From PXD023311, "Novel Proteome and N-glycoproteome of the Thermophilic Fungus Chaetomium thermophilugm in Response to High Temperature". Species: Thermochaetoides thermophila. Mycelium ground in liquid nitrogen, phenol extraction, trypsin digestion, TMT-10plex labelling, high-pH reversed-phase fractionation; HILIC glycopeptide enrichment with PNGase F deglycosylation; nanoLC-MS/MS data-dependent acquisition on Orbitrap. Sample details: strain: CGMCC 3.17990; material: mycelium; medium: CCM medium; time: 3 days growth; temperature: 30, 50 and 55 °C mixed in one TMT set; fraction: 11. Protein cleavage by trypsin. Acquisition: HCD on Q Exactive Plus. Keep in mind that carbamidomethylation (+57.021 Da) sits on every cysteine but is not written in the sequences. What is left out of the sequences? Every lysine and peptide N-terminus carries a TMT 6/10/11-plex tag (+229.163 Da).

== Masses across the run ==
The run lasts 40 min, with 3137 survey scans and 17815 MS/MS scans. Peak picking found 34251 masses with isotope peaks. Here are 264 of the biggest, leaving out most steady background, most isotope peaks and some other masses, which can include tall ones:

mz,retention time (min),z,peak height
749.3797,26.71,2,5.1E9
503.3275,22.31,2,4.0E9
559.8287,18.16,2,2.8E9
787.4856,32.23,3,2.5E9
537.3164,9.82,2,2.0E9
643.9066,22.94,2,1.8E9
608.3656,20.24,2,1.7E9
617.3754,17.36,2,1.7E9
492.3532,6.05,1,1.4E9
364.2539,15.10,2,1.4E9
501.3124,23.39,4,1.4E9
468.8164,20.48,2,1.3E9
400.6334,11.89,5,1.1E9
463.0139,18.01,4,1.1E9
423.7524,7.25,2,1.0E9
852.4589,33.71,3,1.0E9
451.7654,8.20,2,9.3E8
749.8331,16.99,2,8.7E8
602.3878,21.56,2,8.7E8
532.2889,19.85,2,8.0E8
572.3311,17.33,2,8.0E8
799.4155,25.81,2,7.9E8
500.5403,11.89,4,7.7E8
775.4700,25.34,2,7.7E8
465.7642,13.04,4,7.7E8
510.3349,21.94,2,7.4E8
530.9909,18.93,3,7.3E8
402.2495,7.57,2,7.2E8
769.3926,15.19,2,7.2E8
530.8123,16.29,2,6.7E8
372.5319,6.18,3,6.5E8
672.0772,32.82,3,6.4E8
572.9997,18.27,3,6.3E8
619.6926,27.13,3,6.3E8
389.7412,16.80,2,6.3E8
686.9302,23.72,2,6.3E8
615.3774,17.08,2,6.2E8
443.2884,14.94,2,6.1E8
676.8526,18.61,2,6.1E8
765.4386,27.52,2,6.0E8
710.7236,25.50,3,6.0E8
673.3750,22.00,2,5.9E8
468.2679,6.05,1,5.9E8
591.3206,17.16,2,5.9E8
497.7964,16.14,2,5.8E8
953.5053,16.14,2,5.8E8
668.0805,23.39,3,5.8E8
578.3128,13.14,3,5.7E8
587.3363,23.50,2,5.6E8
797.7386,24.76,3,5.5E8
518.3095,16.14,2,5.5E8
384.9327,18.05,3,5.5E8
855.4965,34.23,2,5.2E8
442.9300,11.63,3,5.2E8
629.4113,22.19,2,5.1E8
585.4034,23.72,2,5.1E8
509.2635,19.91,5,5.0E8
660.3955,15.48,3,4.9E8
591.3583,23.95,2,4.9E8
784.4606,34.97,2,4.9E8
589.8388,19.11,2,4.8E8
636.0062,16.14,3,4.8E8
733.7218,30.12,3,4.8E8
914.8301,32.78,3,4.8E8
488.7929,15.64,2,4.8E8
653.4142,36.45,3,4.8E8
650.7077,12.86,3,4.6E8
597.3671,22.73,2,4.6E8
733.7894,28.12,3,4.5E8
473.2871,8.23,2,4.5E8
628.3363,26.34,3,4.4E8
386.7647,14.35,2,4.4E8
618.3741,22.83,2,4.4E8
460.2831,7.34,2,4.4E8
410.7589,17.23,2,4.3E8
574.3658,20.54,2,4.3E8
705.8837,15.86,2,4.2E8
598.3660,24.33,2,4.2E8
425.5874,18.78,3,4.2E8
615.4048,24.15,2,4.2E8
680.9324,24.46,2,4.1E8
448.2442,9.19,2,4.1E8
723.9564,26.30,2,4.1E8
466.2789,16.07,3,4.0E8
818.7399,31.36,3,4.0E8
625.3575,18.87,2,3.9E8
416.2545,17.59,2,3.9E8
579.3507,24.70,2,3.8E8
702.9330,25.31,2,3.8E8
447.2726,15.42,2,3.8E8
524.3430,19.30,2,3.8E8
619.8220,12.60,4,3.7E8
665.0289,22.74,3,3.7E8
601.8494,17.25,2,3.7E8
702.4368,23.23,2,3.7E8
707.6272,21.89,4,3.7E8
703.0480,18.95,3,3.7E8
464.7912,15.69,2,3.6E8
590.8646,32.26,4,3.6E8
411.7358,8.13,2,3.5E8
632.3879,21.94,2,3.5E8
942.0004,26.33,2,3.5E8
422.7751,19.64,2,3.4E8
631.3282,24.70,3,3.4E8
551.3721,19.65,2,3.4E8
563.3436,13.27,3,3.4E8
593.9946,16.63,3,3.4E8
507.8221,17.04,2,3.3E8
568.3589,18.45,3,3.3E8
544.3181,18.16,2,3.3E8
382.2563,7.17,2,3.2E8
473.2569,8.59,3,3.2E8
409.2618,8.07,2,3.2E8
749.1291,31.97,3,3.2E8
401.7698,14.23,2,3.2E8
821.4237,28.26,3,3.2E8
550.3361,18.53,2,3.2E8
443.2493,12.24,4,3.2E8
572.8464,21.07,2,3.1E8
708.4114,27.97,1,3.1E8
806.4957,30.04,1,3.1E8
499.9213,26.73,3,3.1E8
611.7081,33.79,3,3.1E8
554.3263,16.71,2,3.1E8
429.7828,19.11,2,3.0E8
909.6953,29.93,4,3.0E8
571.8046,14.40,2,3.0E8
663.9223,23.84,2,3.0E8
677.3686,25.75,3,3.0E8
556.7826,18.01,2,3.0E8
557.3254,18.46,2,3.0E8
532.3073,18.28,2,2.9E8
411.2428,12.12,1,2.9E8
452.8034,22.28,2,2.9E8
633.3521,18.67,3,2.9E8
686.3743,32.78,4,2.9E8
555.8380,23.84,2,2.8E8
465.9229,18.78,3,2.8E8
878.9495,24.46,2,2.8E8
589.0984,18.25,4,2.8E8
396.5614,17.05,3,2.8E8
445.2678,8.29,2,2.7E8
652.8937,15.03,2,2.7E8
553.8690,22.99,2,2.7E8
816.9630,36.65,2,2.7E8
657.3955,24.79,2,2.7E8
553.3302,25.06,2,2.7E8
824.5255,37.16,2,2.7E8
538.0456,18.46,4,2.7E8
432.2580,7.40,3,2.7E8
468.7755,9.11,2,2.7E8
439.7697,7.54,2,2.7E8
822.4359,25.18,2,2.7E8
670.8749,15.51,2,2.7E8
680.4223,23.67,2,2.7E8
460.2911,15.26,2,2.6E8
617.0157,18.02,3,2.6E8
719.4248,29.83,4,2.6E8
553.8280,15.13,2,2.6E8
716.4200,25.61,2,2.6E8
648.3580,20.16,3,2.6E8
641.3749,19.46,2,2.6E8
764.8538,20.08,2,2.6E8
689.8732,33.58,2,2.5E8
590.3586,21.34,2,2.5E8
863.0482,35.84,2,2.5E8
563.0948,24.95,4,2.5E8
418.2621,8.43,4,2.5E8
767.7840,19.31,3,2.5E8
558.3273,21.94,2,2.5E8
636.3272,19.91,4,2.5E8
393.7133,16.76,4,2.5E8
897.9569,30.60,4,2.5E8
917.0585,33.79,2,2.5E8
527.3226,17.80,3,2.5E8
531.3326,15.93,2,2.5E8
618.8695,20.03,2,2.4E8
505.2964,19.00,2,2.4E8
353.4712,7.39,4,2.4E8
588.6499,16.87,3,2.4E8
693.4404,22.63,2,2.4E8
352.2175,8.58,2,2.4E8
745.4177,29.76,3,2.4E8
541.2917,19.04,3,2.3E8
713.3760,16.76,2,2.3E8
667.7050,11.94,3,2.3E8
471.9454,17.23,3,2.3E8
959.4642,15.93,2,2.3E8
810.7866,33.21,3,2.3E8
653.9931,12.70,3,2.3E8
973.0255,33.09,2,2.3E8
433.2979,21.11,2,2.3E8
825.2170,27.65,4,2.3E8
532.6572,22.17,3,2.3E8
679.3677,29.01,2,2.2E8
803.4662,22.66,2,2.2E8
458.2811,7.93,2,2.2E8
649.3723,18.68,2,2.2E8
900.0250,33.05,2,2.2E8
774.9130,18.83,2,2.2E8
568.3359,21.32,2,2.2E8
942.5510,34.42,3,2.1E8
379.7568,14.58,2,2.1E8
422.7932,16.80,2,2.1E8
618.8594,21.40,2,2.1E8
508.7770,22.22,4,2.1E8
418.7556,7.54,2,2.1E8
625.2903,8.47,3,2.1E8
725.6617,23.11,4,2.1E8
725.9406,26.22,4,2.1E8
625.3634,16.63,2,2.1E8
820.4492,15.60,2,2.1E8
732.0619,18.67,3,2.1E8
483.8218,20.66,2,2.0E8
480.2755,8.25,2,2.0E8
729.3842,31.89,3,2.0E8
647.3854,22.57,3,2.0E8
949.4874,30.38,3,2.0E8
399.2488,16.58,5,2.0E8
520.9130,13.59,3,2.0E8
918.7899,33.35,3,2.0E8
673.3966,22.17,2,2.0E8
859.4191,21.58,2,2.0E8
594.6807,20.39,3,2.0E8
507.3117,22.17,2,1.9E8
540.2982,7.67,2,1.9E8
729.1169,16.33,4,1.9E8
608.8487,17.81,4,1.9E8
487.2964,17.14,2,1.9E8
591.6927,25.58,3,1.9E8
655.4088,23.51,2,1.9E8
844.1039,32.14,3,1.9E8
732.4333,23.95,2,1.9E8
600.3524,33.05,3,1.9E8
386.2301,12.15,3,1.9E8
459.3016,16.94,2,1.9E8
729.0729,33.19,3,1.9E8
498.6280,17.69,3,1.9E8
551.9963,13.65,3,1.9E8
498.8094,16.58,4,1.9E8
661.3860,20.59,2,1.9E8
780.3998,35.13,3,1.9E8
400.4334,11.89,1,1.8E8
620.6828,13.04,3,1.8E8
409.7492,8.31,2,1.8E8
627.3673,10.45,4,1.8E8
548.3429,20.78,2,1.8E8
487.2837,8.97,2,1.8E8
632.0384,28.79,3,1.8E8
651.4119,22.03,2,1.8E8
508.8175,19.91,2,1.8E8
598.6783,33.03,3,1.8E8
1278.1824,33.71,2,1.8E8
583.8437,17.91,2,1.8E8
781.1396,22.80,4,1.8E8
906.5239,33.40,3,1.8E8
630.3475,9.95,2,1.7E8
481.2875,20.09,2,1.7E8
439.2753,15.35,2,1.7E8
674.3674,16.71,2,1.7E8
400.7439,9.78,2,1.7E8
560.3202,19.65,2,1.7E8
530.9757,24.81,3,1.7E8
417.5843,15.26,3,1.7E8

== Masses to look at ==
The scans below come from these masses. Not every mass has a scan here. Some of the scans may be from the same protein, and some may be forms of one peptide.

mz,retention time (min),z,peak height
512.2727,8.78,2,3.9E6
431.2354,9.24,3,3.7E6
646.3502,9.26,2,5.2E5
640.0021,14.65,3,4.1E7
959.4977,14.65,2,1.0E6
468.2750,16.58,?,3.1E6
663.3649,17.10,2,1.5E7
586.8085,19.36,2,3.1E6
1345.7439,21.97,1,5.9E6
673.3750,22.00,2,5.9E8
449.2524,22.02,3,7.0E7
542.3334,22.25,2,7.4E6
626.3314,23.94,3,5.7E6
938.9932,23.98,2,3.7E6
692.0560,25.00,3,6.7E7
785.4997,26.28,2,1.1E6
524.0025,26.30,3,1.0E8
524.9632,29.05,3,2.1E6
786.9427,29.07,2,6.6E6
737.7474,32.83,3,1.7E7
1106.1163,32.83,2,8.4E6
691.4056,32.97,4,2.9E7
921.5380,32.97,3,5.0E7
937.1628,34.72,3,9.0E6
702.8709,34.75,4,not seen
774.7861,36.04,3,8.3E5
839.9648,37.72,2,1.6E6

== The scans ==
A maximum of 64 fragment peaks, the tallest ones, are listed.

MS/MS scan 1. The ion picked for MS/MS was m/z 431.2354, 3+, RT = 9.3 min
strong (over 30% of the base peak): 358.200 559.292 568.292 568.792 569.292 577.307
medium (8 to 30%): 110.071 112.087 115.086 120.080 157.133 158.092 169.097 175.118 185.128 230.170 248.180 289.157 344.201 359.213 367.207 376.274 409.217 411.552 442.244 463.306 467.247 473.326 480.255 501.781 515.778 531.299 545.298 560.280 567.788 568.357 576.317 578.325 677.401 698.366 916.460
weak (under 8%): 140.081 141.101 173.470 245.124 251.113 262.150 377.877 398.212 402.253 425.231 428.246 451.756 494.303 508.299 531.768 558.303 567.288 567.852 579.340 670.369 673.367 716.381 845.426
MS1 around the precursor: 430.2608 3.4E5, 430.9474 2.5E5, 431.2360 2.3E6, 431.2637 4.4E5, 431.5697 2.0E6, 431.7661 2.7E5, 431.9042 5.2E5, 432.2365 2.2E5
Proposed sequence: EAERPAFSR
Confidence: 0.99
From: UBA domain-containing protein (CTHT_0065230, G0SG67, Chaetomium thermophilum)
Fragment assignments: y1 = 175.118; y2 = 262.150; y3 = 409.217; y4 = 480.255; y5 = 577.307; y5²⁺ = 289.157; y6²⁺ = 367.207; y8²⁺ = 467.247; b1 = 359.213; b3 = 559.292; b4²⁺ = 358.200; b6²⁺ = 442.244; b7²⁺ = 515.778; y1-NH3 = 158.092; y2-NH3 = 245.124; y5-NH3 = 560.280; y6-NH3 = 716.381; y7-NH3 = 845.426; y8-NH3 = 916.460; b4-NH3 = 698.366; b5-NH3²⁺ = 398.212; a2 = 402.253; a3 = 531.299; precursor-H2O³⁺ = 425.231; int. PA-CO = 141.101; int. PA = 169.097; Imm-R-NH3 = 112.087; Imm-F = 120.080; tag ion = 230.170

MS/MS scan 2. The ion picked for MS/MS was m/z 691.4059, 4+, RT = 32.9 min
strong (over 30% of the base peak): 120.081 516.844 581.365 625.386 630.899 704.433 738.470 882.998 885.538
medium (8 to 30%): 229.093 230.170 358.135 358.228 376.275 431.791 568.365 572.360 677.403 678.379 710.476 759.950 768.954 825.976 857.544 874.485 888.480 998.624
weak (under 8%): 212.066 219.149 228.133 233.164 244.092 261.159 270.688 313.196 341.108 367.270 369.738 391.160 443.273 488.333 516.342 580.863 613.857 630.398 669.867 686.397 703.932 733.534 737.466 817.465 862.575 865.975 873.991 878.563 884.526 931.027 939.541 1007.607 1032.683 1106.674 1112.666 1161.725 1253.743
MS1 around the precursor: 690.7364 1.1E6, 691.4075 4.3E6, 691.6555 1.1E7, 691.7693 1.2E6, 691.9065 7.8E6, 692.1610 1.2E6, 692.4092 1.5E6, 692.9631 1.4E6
Proposed sequence: QPIGLFINNEFVEGIEKK
Confidence: 0.99
From: aldehyde dehydrogenase (NAD(+)) (CTHT_0006570, G0RYG1, Chaetomium thermophilum)
Fragment assignments: y1 = 376.275; y2 = 733.534; y2²⁺ = 367.270; y3 = 862.575; y3²⁺ = 431.791; y4²⁺ = 488.333; y5 = 1032.683; y5²⁺ = 516.844; y6 = 1161.725; y6²⁺ = 581.365; y7²⁺ = 630.899; y8²⁺ = 704.433; y9²⁺ = 768.954; y10²⁺ = 825.976; y11²⁺ = 882.998; y12²⁺ = 939.541; b1 = 358.228; b3 = 568.365; b4 = 625.386; b5 = 738.470; b6 = 885.538; b7 = 998.624; b8 = 1112.666; y6-H2O²⁺ = 572.360; y9-H2O²⁺ = 759.950; y10-NH3²⁺ = 817.465; y11-H2O²⁺ = 873.991; y11-NH3²⁺ = 874.485; y12-NH3²⁺ = 931.027; a5 = 710.476; a6 = 857.544; int. IN = 228.133; int. NN = 229.093; int. LF-CO = 233.164; int. NE = 244.092; int. LF = 261.159; int. NNE = 358.135; int. NEF = 391.160; Imm-F = 120.081; tag ion = 230.170

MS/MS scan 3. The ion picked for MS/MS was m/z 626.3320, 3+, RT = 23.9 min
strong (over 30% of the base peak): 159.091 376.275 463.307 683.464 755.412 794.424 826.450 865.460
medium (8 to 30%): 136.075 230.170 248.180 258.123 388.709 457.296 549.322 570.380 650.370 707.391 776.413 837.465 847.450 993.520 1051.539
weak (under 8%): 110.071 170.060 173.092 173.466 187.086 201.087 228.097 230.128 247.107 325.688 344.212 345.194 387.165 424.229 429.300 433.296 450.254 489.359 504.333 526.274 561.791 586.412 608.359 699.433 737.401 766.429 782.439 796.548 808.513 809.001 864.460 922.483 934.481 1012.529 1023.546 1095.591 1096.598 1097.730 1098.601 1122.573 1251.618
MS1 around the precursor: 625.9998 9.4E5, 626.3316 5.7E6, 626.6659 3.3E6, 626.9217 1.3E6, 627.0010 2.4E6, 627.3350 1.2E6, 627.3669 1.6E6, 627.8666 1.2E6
Proposed sequence: GYVTGSAWAEYSK
Confidence: 0.99
From: Phosphoribosylaminoimidazole-succinocarboxamide synthase (CTHT_0064510, G0SEP7, Chaetomium thermophilum)
Fragment assignments: y1 = 376.275; y2 = 463.307; y4 = 755.412; y5 = 826.450; y6 = 1012.529; b2 = 450.254; b3 = 549.322; b4 = 650.370; b5 = 707.391; b6 = 794.424; b7 = 865.460; b8 = 1051.539; b9 = 1122.573; b10 = 1251.618; y3-H2O = 608.359; y4-H2O = 737.401; b6-H2O = 776.413; b7-H2O = 847.450; a6 = 766.429; a7 = 837.465; a8 = 1023.546; int. AE-CO = 173.092; int. AE = 201.087; int. AW-CO = 230.128; int. AW = 258.123; int. WAE = 387.165; Imm-Y = 136.075; Imm-W = 159.091; tag ion = 230.170

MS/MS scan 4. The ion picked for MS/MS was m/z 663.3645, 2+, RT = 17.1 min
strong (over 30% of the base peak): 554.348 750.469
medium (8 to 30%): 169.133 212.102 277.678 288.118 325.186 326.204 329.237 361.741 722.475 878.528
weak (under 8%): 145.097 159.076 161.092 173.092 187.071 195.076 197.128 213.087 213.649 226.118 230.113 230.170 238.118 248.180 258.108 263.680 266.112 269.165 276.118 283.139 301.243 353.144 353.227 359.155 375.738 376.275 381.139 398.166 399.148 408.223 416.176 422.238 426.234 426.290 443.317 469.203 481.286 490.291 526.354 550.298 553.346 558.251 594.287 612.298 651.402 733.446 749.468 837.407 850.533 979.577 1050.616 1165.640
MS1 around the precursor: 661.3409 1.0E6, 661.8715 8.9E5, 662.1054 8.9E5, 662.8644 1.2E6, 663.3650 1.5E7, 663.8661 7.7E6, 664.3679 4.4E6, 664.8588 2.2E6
Proposed sequence: VPQPVQTADAA
Confidence: 0.99
From: Acyl-CoA desaturase (CTHT_0029500, G0S862, Chaetomium thermophilum)
Fragment assignments: y2 = 161.092; y3 = 276.118; b1 = 329.237; b2 = 426.290; b3 = 554.348; b4 = 651.402; b5 = 750.469; b6 = 878.528; b7 = 979.577; b8 = 1050.616; b9 = 1165.640; y3-H2O = 258.108; y6-H2O = 558.251; b5-NH3 = 733.446; a1 = 301.243; a3 = 526.354; a5 = 722.475; a6 = 850.533; int. TA-CO = 145.097; int. AD-CO = 159.076; int. PV-CO = 169.133; int. TA = 173.092; int. AD = 187.071; int. PV = 197.128; int. QT-H2O = 212.102; int. PQ = 226.118; int. QT = 230.113; int. TAD = 288.118; int. QPV = 325.186; int. TADA = 359.155; int. QTAD = 416.176; int. PQPV = 422.238; int. PVQT = 426.234; int. PQPVQ = 550.298; int. PVQTAD = 612.298; tag ion = 230.170

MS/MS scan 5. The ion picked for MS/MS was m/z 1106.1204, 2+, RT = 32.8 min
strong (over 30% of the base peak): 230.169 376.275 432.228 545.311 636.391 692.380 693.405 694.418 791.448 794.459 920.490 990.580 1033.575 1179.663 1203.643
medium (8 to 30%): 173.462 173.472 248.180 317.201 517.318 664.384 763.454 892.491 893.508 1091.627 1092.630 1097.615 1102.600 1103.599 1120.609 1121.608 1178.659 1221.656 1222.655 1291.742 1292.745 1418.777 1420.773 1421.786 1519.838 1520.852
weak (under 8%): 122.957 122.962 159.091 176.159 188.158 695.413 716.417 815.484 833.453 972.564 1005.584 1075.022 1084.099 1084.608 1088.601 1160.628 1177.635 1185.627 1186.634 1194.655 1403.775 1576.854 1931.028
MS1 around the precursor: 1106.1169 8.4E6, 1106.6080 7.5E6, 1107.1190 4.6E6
Proposed sequence: SDLFVELSTPVTGPYK
Confidence: 0.99
From: aldehyde dehydrogenase (NAD(+)) (CTHT_0006570, G0RYG1, Chaetomium thermophilum)
Fragment assignments: y1 = 376.275; y3 = 636.391; y4 = 693.405; y5 = 794.459; y7 = 990.580; y8 = 1091.627; y9 = 1178.659; y10 = 1291.742; y11 = 1420.773; b1 = 317.201; b2 = 432.228; b3 = 545.311; b4 = 692.380; b5 = 791.448; b6 = 920.490; b7 = 1033.575; b8 = 1120.609; b9 = 1221.656; y7-H2O = 972.564; b8-H2O = 1102.600; b9-H2O = 1203.643; a3 = 517.318; a4 = 664.384; a5 = 763.454; a6 = 892.491; a7 = 1005.584; tag ion = 230.169; y8+i = 1092.630; b8-H2O+i = 1103.599; b8+i = 1121.608; y9+i = 1179.663; y11+i = 1421.786

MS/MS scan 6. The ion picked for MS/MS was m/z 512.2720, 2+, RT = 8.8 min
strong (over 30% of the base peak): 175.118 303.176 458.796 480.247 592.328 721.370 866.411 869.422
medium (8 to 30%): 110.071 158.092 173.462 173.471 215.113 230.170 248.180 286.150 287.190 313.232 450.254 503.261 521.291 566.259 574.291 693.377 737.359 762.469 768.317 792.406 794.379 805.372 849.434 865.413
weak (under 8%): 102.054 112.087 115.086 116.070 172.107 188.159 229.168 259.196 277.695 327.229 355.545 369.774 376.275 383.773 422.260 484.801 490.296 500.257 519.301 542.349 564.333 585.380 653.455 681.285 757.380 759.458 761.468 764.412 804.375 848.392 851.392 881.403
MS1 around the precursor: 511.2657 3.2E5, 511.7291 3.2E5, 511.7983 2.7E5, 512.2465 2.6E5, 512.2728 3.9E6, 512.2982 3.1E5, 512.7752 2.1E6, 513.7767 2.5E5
Proposed sequence: GYAAEAGR
Confidence: 0.99
From: Sugar phosphate transporter domain-containing protein (CTHT_0002730, G0RZF0, Chaetomium thermophilum)
Fragment assignments: y1 = 175.118; y3 = 303.176; y5 = 503.261; y6 = 574.291; y7 = 737.359; b1 = 287.190; b2 = 450.254; b3 = 521.291; b4 = 592.328; b5 = 721.370; b6 = 792.406; b7 = 849.434; y1-NH3 = 158.092; y2-NH3 = 215.113; y3-NH3 = 286.150; a1 = 259.196; a2 = 422.260; a4 = 564.333; a5 = 693.377; a6 = 764.412; Imm-E = 102.054; Imm-R-NH3 = 112.087; tag ion = 230.170

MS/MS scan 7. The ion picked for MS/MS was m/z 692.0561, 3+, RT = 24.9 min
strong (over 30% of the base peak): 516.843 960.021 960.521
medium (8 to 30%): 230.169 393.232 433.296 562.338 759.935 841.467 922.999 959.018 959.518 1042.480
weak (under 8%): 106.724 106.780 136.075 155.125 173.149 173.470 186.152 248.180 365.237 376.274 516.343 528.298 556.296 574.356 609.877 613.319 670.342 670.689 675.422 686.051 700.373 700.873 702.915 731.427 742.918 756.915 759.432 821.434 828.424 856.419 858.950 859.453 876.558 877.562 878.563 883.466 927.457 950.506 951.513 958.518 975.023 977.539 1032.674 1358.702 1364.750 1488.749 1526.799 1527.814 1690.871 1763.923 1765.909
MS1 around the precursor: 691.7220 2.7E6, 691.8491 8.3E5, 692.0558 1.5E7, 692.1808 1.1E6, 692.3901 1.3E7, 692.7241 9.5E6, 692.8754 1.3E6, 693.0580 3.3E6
Proposed sequence: YYGGWADKIEGK
Confidence: 0.99
From: aldehyde dehydrogenase (NAD(+)) (CTHT_0006570, G0RYG1, Chaetomium thermophilum)
Fragment assignments: y1 = 376.274; y2 = 433.296; y3 = 562.338; y4 = 675.422; y5 = 1032.674; y5²⁺ = 516.843; y6²⁺ = 574.356; y7²⁺ = 609.877; y8²⁺ = 702.915; y9²⁺ = 731.427; y10²⁺ = 759.935; y11²⁺ = 841.467; b1 = 393.232; b2 = 556.296; b3 = 613.319; b4 = 670.342; b5 = 856.419; b6 = 927.457; b7 = 1042.480; b8²⁺ = 700.373; b9²⁺ = 756.915; b10²⁺ = 821.434; a1 = 365.237; a2 = 528.298; a5 = 828.424; precursor-H2O³⁺ = 686.051; Imm-Y = 136.075; tag ion = 230.169; b8²⁺+i = 700.873

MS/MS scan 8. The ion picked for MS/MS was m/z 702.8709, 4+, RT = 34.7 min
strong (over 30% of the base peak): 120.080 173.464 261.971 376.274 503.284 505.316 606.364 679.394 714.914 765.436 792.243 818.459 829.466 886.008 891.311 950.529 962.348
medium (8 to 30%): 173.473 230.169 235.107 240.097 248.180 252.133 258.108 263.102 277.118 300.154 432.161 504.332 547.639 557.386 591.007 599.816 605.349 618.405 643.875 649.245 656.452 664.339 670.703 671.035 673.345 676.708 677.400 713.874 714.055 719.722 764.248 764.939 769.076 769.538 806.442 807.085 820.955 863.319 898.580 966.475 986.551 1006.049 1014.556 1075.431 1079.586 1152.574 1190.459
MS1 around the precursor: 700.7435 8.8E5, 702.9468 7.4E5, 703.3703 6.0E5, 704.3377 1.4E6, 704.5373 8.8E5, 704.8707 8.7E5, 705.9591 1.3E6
Proposed sequence: FEVVNPATEEVIVSVCEATEK
Confidence: 0.99
From: aldehyde dehydrogenase (NAD(+)) (CTHT_0006570, G0RYG1, Chaetomium thermophilum)
Fragment assignments: y1 = 376.274; y2 = 505.316; y3 = 606.364; y4 = 677.400; y5 = 806.442; y6 = 966.475; y8 = 1152.574; b3 = 605.349; b5 = 818.459; b7 = 986.551; Imm-F = 120.080; tag ion = 230.169

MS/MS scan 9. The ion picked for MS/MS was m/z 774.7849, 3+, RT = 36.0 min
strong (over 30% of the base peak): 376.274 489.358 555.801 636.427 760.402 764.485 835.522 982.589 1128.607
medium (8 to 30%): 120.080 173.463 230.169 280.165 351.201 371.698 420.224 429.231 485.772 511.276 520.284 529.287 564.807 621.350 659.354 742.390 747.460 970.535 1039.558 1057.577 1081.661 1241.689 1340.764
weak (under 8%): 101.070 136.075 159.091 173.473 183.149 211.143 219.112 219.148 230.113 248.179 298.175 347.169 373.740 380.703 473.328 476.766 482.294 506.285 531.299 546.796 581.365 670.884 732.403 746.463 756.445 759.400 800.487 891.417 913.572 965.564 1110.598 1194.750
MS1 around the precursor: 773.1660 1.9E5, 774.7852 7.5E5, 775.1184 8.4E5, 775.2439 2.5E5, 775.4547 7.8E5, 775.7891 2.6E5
Proposed sequence: TAEQTPLSALVFAQFIK
Confidence: 0.99
From: aldehyde dehydrogenase (NAD(+)) (CTHT_0006570, G0RYG1, Chaetomium thermophilum)
Fragment assignments: y1 = 376.274; y2 = 489.358; y3 = 636.427; y4 = 764.485; y5 = 835.522; y6 = 982.589; y7 = 1081.661; y8 = 1194.750; b3 = 531.299; b4 = 659.354; b5 = 760.402; b7 = 970.535; b8 = 1057.577; b9 = 1128.607; b10 = 1241.689; b11 = 1340.764; y4-NH3 = 747.460; y6-NH3 = 965.564; b5-H2O = 742.390; b8-H2O = 1039.558; b9-H2O = 1110.598; a5 = 732.403; int. PL-CO = 183.149; int. PL = 211.143; int. FA = 219.112; int. QT = 230.113; int. PLS-H2O = 280.165; int. PLS = 298.175; int. FAQ = 347.169; int. PLSAL = 482.294; int. PLSALV = 581.365; Imm-Q = 101.070; Imm-F = 120.080; tag ion = 230.169

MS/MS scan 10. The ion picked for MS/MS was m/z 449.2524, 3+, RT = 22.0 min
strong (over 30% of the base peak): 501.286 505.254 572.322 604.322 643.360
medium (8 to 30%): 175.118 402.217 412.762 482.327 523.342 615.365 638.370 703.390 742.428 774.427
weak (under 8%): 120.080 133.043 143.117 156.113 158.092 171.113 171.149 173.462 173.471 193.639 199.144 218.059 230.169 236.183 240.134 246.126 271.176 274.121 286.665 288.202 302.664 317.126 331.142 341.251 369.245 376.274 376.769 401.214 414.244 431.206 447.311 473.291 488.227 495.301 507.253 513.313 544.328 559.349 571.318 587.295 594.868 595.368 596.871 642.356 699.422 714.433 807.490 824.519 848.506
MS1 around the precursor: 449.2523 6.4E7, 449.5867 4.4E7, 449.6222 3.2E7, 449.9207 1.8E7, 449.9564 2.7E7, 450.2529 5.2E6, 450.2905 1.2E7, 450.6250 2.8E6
Proposed sequence: GDVAAVVGCIR
Confidence: 0.99
From: aldehyde dehydrogenase (NAD(+)) (CTHT_0006570, G0RYG1, Chaetomium thermophilum)
Fragment assignments: y1 = 175.118; y2 = 288.202; y4 = 505.254; y5 = 604.322; y5²⁺ = 302.664; y6 = 703.390; y7 = 774.427; b2 = 402.217; b3 = 501.286; b4 = 572.322; b5 = 643.360; b6 = 742.428; y1-NH3 = 158.092; y2-NH3 = 271.176; y3-NH3 = 431.206; y4-NH3 = 488.227; y5-NH3 = 587.295; a3 = 473.291; a4 = 544.328; a5 = 615.365; a6 = 714.433; int. VA-CO = 143.117; int. VA = 171.113; int. VV-CO = 171.149; int. VV = 199.144; int. GC = 218.059; int. CI-CO = 246.126; int. CI = 274.121; int. VGC = 317.126; int. GCI = 331.142; Imm-C(cam) = 133.043; tag ion = 230.169

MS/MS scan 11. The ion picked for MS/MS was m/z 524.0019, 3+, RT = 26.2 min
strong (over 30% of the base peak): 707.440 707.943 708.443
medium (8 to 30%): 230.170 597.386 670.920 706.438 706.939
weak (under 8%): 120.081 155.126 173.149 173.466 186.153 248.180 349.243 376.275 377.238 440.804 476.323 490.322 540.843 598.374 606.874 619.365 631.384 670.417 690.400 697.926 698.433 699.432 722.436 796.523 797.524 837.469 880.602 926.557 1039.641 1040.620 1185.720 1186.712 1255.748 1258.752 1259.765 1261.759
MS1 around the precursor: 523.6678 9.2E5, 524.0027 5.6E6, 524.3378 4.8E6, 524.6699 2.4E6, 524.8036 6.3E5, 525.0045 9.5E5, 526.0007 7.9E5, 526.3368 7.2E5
Proposed sequence: FLEAFKK
Confidence: 0.99
From: aldehyde dehydrogenase (NAD(+)) (CTHT_0006570, G0RYG1, Chaetomium thermophilum)
Fragment assignments: y1 = 376.275; y3 = 880.602; y3²⁺ = 440.804; y4²⁺ = 476.323; y5²⁺ = 540.843; y6²⁺ = 597.386; b1 = 377.238; b2 = 490.322; b3 = 619.365; b4 = 690.400; b5 = 837.469; a1 = 349.243; Imm-F = 120.081; tag ion = 230.170

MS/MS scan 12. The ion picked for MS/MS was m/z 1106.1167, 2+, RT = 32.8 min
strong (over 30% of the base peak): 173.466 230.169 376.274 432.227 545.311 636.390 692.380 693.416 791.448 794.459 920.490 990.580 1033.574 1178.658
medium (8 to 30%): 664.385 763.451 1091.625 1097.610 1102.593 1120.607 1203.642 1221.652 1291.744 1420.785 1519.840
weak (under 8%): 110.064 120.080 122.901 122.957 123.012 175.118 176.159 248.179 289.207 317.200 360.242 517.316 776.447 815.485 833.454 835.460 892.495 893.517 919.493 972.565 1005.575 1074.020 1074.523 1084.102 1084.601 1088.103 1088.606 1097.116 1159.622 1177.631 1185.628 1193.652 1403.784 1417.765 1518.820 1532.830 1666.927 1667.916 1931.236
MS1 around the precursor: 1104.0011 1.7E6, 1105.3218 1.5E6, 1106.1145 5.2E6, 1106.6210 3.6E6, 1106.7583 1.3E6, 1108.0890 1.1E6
Same precursor as scan 5 and at about the same time. Shared peaks include scan 5's y3, y4, y5, y7, y8, y9, y10 and y11.
Proposed sequence: SDLFVELSTPVTGPYK
Confidence: 0.99
From: aldehyde dehydrogenase (NAD(+)) (CTHT_0006570, G0RYG1, Chaetomium thermophilum)
Fragment assignments: y1 = 376.274; y3 = 636.390; y4 = 693.416; y5 = 794.459; y7 = 990.580; y8 = 1091.625; y9 = 1178.658; y10 = 1291.744; y11 = 1420.785; y12 = 1519.840; y13 = 1666.927; b1 = 317.200; b2 = 432.227; b3 = 545.311; b4 = 692.380; b5 = 791.448; b6 = 920.490; b7 = 1033.574; b8 = 1120.607; b9 = 1221.652; b11 = 1417.765; b12 = 1518.820; y5-H2O = 776.447; y7-H2O = 972.565; b8-H2O = 1102.593; b9-H2O = 1203.642; a1 = 289.207; a3 = 517.316; a4 = 664.385; a5 = 763.451; a6 = 892.495; a7 = 1005.575; a9 = 1193.652; precursor-H2O²⁺ = 1097.116; precursor-NH3²⁺ = 1097.610; Imm-F = 120.080; tag ion = 230.169; y13+i = 1667.916

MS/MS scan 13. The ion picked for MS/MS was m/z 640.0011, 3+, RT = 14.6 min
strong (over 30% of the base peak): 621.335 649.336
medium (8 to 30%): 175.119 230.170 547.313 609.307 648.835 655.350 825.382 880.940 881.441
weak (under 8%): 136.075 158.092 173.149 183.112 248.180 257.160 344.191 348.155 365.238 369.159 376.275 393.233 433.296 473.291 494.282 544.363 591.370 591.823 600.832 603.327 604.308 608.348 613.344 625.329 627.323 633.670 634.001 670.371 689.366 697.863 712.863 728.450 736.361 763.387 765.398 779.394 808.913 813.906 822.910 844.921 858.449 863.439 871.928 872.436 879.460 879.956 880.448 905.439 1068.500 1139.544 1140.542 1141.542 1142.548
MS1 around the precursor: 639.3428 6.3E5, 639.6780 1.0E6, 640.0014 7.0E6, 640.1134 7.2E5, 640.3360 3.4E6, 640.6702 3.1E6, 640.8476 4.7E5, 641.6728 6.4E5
Proposed sequence: YTDTDKDPYSVR
Confidence: 0.99
From: Acyl-CoA desaturase (CTHT_0029500, G0S862, Chaetomium thermophilum)
Fragment assignments: y1 = 175.119; y5 = 621.335; y6 = 736.361; y7²⁺ = 547.313; y9²⁺ = 655.350; y10²⁺ = 712.863; y11²⁺ = 763.387; b1 = 393.233; b2 = 494.282; b3 = 609.307; b5 = 825.382; b6²⁺ = 591.823; b7²⁺ = 649.336; b8²⁺ = 697.863; b9²⁺ = 779.394; b10²⁺ = 822.910; y1-NH3 = 158.092; y2-NH3 = 257.160; y3-NH3 = 344.191; y5-H2O = 603.327; y5-NH3 = 604.308; b10-H2O²⁺ = 813.906; b11-H2O²⁺ = 863.439; a1 = 365.238; precursor-H2O³⁺ = 634.001; int. PYS = 348.155; int. DK = 473.291; int. DTDK = 689.366; Imm-Y = 136.075; tag ion = 230.170

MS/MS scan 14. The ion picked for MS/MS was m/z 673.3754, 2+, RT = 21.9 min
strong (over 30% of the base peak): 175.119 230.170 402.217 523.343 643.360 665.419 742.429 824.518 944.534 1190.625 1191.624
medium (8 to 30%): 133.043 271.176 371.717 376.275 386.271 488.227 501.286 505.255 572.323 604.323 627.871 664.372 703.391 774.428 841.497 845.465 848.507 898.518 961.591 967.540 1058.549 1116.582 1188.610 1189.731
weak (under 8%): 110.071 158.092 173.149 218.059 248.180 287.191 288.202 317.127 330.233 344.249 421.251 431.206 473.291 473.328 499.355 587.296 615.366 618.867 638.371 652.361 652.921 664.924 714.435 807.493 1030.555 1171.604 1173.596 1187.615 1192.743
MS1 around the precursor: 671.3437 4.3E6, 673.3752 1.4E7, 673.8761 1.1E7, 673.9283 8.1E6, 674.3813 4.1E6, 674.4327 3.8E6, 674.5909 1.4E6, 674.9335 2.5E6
Same neutral mass as scan 10, at another charge and at about the same time. The peaks in common include scan 10's b5, b6, y1, y2, y4, y5, y6 and y7.
Proposed sequence: GDVAAVVGCIR
Confidence: 0.99
From: aldehyde dehydrogenase (NAD(+)) (CTHT_0006570, G0RYG1, Chaetomium thermophilum)
Fragment assignments: y1 = 175.119; y2 = 288.202; y4 = 505.255; y5 = 604.323; y6 = 703.391; y7 = 774.428; y8 = 845.465; y9 = 944.534; b1 = 287.191; b2 = 402.217; b3 = 501.286; b4 = 572.323; b5 = 643.360; b6 = 742.429; b7 = 841.497; b8 = 898.518; b9 = 1058.549; y1-NH3 = 158.092; y2-NH3 = 271.176; y3-NH3 = 431.206; y4-NH3 = 488.227; y5-NH3 = 587.296; a3 = 473.291; a5 = 615.366; a6 = 714.435; a9 = 1030.555; precursor-H2O²⁺ = 664.372; int. GC = 218.059; int. VGC = 317.127; Imm-C(cam) = 133.043; tag ion = 230.170

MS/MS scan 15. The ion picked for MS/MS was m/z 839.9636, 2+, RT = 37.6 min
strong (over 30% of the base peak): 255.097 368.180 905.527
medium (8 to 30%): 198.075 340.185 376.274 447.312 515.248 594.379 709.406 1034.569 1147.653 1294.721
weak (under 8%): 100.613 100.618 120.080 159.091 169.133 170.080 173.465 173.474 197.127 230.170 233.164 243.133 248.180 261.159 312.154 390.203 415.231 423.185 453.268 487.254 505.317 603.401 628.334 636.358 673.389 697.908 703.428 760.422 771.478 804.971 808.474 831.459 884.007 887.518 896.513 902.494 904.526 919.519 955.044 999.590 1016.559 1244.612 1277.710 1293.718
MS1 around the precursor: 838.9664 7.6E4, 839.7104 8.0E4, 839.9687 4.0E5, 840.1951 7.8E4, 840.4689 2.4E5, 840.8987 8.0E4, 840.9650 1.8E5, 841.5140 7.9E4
Proposed sequence: unknown

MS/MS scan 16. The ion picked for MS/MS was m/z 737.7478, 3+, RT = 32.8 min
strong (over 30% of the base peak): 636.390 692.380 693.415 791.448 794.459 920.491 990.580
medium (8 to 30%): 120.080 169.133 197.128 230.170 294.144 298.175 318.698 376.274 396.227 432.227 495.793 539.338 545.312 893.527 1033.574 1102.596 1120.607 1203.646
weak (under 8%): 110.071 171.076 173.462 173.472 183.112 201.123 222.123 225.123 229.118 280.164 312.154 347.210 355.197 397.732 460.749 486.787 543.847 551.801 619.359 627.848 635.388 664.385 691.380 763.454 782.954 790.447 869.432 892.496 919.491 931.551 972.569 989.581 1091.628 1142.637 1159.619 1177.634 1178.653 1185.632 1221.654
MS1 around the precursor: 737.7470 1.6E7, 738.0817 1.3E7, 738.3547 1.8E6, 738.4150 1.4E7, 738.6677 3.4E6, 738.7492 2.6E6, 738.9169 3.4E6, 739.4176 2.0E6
Same neutral mass as scan 12, in a different charge state and at about the same time. Shared peaks include that scan's b9, y1, y3, y4, y5, y7, y8 and y9.
Proposed sequence: SDLFVELSTPVTGPYK
Confidence: 0.99
From: aldehyde dehydrogenase (NAD(+)) (CTHT_0006570, G0RYG1, Chaetomium thermophilum)
Fragment assignments: y1 = 376.274; y2 = 539.338; y3 = 636.390; y3²⁺ = 318.698; y4 = 693.415; y4²⁺ = 347.210; y5 = 794.459; y5²⁺ = 397.732; y6 = 893.527; y7 = 990.580; y7²⁺ = 495.793; y8 = 1091.628; y9 = 1178.653; b2 = 432.227; b3 = 545.312; b4 = 692.380; b5 = 791.448; b6 = 920.491; b7 = 1033.574; b8 = 1120.607; b9 = 1221.654; y3-NH3 = 619.359; y7-H2O = 972.569; y7-H2O²⁺ = 486.787; b8-H2O = 1102.596; b9-H2O = 1203.646; a4 = 664.385; a5 = 763.454; a6 = 892.496; int. PV-CO = 169.133; int. LS-H2O = 183.112; int. PV = 197.128; int. LS = 201.123; int. DL = 229.118; int. TPV-H2O = 280.164; int. TPV = 298.175; int. PVTG = 355.197; Imm-F = 120.080; tag ion = 230.170

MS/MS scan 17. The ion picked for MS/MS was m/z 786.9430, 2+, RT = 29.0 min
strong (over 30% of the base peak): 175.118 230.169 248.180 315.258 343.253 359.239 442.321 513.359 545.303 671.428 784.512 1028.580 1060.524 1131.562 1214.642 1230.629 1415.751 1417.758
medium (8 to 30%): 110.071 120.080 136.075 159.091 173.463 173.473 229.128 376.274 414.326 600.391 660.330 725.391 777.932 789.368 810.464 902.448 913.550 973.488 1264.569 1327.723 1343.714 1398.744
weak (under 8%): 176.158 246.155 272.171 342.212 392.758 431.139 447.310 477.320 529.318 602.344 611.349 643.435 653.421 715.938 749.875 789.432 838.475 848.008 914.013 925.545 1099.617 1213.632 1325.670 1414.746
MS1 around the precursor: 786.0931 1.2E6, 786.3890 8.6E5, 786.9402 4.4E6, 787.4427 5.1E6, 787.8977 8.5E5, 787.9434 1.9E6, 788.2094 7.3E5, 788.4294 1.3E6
Proposed sequence: LVASALEDADLAR
Confidence: 0.99
From: Nucleoporin NUP188 (NUP188, G0SFH5, Chaetomium thermophilum)
Fragment assignments: y1 = 175.118; y2 = 246.155; y3 = 359.239; y5 = 545.303; y6 = 660.330; y7 = 789.368; y8 = 902.448; y9 = 973.488; y10 = 1060.524; y11 = 1131.562; y12 = 1230.629; b1 = 343.253; b2 = 442.321; b3 = 513.359; b4 = 600.391; b5 = 671.428; b6 = 784.512; b7 = 913.550; b8 = 1028.580; b9 = 1099.617; b10 = 1214.642; b11 = 1327.723; y2-NH3 = 229.128; y3-NH3 = 342.212; b5-H2O = 653.421; a1 = 315.258; a2 = 414.326; a5 = 643.435; precursor-H2O²⁺ = 777.932; int. EDAD = 431.139; tag ion = 230.169

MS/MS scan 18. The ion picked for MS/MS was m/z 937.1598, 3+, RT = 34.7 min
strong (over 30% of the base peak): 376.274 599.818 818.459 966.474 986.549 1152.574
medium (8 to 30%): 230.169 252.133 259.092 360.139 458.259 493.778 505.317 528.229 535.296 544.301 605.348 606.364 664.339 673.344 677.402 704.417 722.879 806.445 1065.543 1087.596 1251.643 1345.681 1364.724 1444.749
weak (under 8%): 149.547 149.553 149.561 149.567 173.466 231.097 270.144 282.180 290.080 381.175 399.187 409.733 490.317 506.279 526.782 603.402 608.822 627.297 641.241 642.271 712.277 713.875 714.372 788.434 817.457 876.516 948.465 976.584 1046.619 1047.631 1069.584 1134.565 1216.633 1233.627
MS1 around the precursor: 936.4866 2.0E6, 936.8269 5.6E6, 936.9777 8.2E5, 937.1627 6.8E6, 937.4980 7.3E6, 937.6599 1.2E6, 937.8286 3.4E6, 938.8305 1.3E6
Proposed sequence: FEVVNPATEEVIVSVCEATEK picked at isotope +1
Confidence: 0.99
From: aldehyde dehydrogenase (NAD(+)) (CTHT_0006570, G0RYG1, Chaetomium thermophilum)
Fragment assignments: y1 = 376.274; y2 = 505.317; y3 = 606.364; y4 = 677.402; y5 = 806.445; y6 = 966.474; y7 = 1065.543; y8 = 1152.574; y9 = 1251.643; y10 = 1364.724; b2 = 506.279; b3 = 605.348; b4 = 704.417; b5 = 818.459; b7 = 986.549; b8 = 1087.596; b9 = 1216.633; b10 = 1345.681; b11 = 1444.749; y5-H2O = 788.434; y6-H2O = 948.465; y8-H2O = 1134.565; y9-H2O = 1233.627; b8-H2O = 1069.584; int. TE = 231.097; int. PAT-H2O = 252.133; int. EE = 259.092; int. PAT = 270.144; int. CE = 290.080; int. TEE = 360.139; int. PATE = 399.187; int. PATEE = 528.229; int. PATEEV = 627.297; tag ion = 230.169

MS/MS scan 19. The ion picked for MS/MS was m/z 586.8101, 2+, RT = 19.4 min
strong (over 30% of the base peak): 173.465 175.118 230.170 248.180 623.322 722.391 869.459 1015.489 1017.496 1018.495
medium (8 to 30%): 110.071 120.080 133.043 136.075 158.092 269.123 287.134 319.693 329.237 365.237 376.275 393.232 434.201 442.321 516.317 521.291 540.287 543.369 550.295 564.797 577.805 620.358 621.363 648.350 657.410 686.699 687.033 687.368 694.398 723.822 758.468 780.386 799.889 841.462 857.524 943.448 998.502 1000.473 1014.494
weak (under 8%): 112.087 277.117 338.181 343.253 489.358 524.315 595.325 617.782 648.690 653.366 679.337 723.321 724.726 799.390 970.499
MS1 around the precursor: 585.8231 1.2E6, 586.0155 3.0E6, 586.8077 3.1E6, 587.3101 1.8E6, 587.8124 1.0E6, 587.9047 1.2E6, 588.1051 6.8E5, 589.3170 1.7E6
Proposed sequence: YTEVFER
Confidence: 0.99
From: Phosphoribosylaminoimidazole-succinocarboxamide synthase (CTHT_0064510, G0SEP7, Chaetomium thermophilum)
Fragment assignments: y1 = 175.118; y4 = 550.295; y5 = 679.337; y6 = 780.386; b1 = 393.232; b3 = 623.322; b4 = 722.391; b5 = 869.459; b6 = 998.502; y1-NH3 = 158.092; y2-NH3 = 287.134; y3-NH3 = 434.201; a1 = 365.237; a3 = 595.325; a4 = 694.398; a5 = 841.462; a6 = 970.499; precursor-H2O²⁺ = 577.805; Imm-R-NH3 = 112.087; Imm-F = 120.080; Imm-Y = 136.075; tag ion = 230.170

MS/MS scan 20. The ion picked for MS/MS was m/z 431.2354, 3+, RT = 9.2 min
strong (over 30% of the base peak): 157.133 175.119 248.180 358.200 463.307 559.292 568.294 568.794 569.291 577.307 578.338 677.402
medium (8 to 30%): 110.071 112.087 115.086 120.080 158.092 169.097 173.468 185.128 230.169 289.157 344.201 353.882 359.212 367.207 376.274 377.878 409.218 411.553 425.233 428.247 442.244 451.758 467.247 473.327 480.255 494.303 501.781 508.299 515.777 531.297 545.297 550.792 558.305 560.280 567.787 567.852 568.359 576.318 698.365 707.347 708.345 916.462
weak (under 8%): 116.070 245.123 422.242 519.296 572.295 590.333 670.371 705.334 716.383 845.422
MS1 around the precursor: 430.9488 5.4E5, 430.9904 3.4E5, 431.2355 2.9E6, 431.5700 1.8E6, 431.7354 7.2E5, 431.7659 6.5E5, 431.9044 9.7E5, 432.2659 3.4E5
The same precursor as scan 1 and at about the same time. Shared peaks include scan 1's b7²⁺, y1, y3, y4, y5, y5²⁺, y6²⁺ and y8²⁺.
Proposed sequence: EAERPAFSR
Confidence: 0.99
From: UBA domain-containing protein (CTHT_0065230, G0SG67, Chaetomium thermophilum)
Fragment assignments: y1 = 175.119; y3 = 409.218; y4 = 480.255; y5 = 577.307; y5²⁺ = 289.157; y6²⁺ = 367.207; y8²⁺ = 467.247; b1 = 359.212; b3 = 559.292; b4²⁺ = 358.200; b6²⁺ = 442.244; b7²⁺ = 515.777; y1-NH3 = 158.092; y2-NH3 = 245.123; y5-NH3 = 560.280; y6-NH3 = 716.383; y7-NH3 = 845.422; y8-NH3 = 916.462; b4-NH3 = 698.365; a3 = 531.297; precursor-H2O³⁺ = 425.233; Imm-R-NH3 = 112.087; Imm-F = 120.080; tag ion = 230.169

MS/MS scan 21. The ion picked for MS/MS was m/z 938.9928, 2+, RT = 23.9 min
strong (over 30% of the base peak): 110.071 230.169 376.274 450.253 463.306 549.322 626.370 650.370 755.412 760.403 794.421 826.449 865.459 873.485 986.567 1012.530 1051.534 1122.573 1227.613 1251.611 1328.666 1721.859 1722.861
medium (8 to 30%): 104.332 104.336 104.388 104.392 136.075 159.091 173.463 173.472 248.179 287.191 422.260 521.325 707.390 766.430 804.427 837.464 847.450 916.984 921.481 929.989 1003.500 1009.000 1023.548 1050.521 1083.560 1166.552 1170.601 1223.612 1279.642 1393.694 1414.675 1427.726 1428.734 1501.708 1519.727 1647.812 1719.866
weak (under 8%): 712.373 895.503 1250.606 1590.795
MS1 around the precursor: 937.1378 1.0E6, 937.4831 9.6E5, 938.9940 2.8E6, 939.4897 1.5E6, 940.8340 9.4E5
The same neutral mass as scan 3, at another charge and at about the same time. Shared peaks include that scan's b8, b9, b10, y1, y2, y4, y5 and y6.
Proposed sequence: GYVTGSAWAEYSK
Confidence: 0.99
From: Phosphoribosylaminoimidazole-succinocarboxamide synthase (CTHT_0064510, G0SEP7, Chaetomium thermophilum)
Fragment assignments: y1 = 376.274; y2 = 463.306; y3 = 626.370; y4 = 755.412; y5 = 826.449; y6 = 1012.530; y7 = 1083.560; y8 = 1170.601; y9 = 1227.613; y10 = 1328.666; y11 = 1427.726; y12 = 1590.795; b1 = 287.191; b2 = 450.253; b3 = 549.322; b4 = 650.370; b5 = 707.390; b6 = 794.421; b7 = 865.459; b8 = 1051.534; b9 = 1122.573; b10 = 1251.611; b11 = 1414.675; b12 = 1501.708; b7-H2O = 847.450; a2 = 422.260; a3 = 521.325; a6 = 766.430; a7 = 837.464; a8 = 1023.548; precursor-H2O²⁺ = 929.989; Imm-Y = 136.075; Imm-W = 159.091; tag ion = 230.169; y11+i = 1428.734

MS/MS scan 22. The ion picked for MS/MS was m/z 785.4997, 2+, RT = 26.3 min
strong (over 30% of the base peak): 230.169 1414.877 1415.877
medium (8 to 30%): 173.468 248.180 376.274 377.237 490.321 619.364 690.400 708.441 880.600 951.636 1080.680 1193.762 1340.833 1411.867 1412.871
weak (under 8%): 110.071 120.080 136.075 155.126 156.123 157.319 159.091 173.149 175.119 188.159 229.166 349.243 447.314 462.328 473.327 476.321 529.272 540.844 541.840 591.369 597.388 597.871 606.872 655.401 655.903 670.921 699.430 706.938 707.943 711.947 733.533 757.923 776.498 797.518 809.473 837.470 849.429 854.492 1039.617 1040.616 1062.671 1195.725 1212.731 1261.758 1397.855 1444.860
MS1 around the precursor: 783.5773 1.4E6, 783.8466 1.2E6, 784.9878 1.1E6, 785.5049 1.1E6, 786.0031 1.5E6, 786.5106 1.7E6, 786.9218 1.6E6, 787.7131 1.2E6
The same neutral mass as scan 11, at another charge and at about the same time. The peaks in common include that scan's b3, b4, b5, y1, y3, y4²⁺, y5²⁺ and y6²⁺.
Proposed sequence: FLEAFKK
Confidence: 0.99
From: aldehyde dehydrogenase (NAD(+)) (CTHT_0006570, G0RYG1, Chaetomium thermophilum)
Fragment assignments: y1 = 376.274; y2 = 733.533; y3 = 880.600; y4 = 951.636; y4²⁺ = 476.321; y5 = 1080.680; y5²⁺ = 540.844; y6 = 1193.762; y6²⁺ = 597.388; b1 = 377.237; b2 = 490.321; b3 = 619.364; b4 = 690.400; b5 = 837.470; b6²⁺ = 597.871; y5-H2O = 1062.671; a1 = 349.243; a2 = 462.328; a3 = 591.369; a5 = 809.473; precursor-H2O²⁺ = 776.498; Imm-F = 120.080; tag ion = 230.169

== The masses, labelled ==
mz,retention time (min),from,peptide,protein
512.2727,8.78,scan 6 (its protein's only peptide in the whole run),GYAAEAGR,Sugar phosphate transporter domain-containing protein (G0RZF0) (rests on one peptide)
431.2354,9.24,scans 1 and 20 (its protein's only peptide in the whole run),EAERPAFSR,UBA domain-containing protein (G0SG67) (rests on one peptide)
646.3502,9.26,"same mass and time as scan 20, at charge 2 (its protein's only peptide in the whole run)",EAERPAFSR,UBA domain-containing protein (G0SG67) (rests on one peptide)
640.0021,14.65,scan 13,YTDTDKDPYSVR,Acyl-CoA desaturase (G0S862)
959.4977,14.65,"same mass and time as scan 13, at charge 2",YTDTDKDPYSVR,Acyl-CoA desaturase (G0S862)
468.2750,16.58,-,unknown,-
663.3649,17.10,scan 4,VPQPVQTADAA,Acyl-CoA desaturase (G0S862)
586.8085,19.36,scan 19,YTEVFER,Phosphoribosylaminoimidazole-succinocarboxamide synthase (G0SEP7)
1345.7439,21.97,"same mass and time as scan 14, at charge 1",GDVAAVVGCIR,aldehyde dehydrogenase (NAD(+)) (G0RYG1)
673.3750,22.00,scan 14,GDVAAVVGCIR,aldehyde dehydrogenase (NAD(+)) (G0RYG1)
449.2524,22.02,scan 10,GDVAAVVGCIR,aldehyde dehydrogenase (NAD(+)) (G0RYG1)
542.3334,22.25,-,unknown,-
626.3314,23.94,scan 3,GYVTGSAWAEYSK,Phosphoribosylaminoimidazole-succinocarboxamide synthase (G0SEP7)
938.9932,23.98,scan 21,GYVTGSAWAEYSK,Phosphoribosylaminoimidazole-succinocarboxamide synthase (G0SEP7)
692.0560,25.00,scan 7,YYGGWADKIEGK,aldehyde dehydrogenase (NAD(+)) (G0RYG1)
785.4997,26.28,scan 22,FLEAFKK,aldehyde dehydrogenase (NAD(+)) (G0RYG1)
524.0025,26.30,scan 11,FLEAFKK,aldehyde dehydrogenase (NAD(+)) (G0RYG1)
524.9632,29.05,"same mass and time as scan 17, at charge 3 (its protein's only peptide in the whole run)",LVASALEDADLAR,NUP188 (rests on one peptide)
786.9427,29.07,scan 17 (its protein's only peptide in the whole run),LVASALEDADLAR,NUP188 (rests on one peptide)
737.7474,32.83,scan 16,SDLFVELSTPVTGPYK,aldehyde dehydrogenase (NAD(+)) (G0RYG1)
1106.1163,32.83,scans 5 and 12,SDLFVELSTPVTGPYK,aldehyde dehydrogenase (NAD(+)) (G0RYG1)
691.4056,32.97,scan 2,QPIGLFINNEFVEGIEKK,aldehyde dehydrogenase (NAD(+)) (G0RYG1)
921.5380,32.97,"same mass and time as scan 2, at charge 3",QPIGLFINNEFVEGIEKK,aldehyde dehydrogenase (NAD(+)) (G0RYG1)
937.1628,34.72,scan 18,FEVVNPATEEVIVSVCEATEK picked at isotope +1,aldehyde dehydrogenase (NAD(+)) (G0RYG1)
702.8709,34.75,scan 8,FEVVNPATEEVIVSVCEATEK,aldehyde dehydrogenase (NAD(+)) (G0RYG1)
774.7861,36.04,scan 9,TAEQTPLSALVFAQFIK,aldehyde dehydrogenase (NAD(+)) (G0RYG1)
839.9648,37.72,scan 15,unknown,-

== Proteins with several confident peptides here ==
- Scans 2, 5, 7, 8, 9, 10, 11, 12, 14, 16, 18 and 22: 7 peptides of aldehyde dehydrogenase (NAD(+)) (CTHT_0006570, G0RYG1, Chaetomium thermophilum). These scans cover residues 95-128, 130-150, 210-232, 283-299 and 408-414 of its 590 residues.
- Scans 3, 19 and 21: 2 peptides of Phosphoribosylaminoimidazole-succinocarboxamide synthase (CTHT_0064510, G0SEP7, Chaetomium thermophilum). These scans cover residues 112-124 and 281-287 of its 302 residues.
- Scans 4 and 13: 2 peptides of Acyl-CoA desaturase (CTHT_0029500, G0S862, Chaetomium thermophilum). These scans cover residues 147-158 and 469-479 of its 479 residues.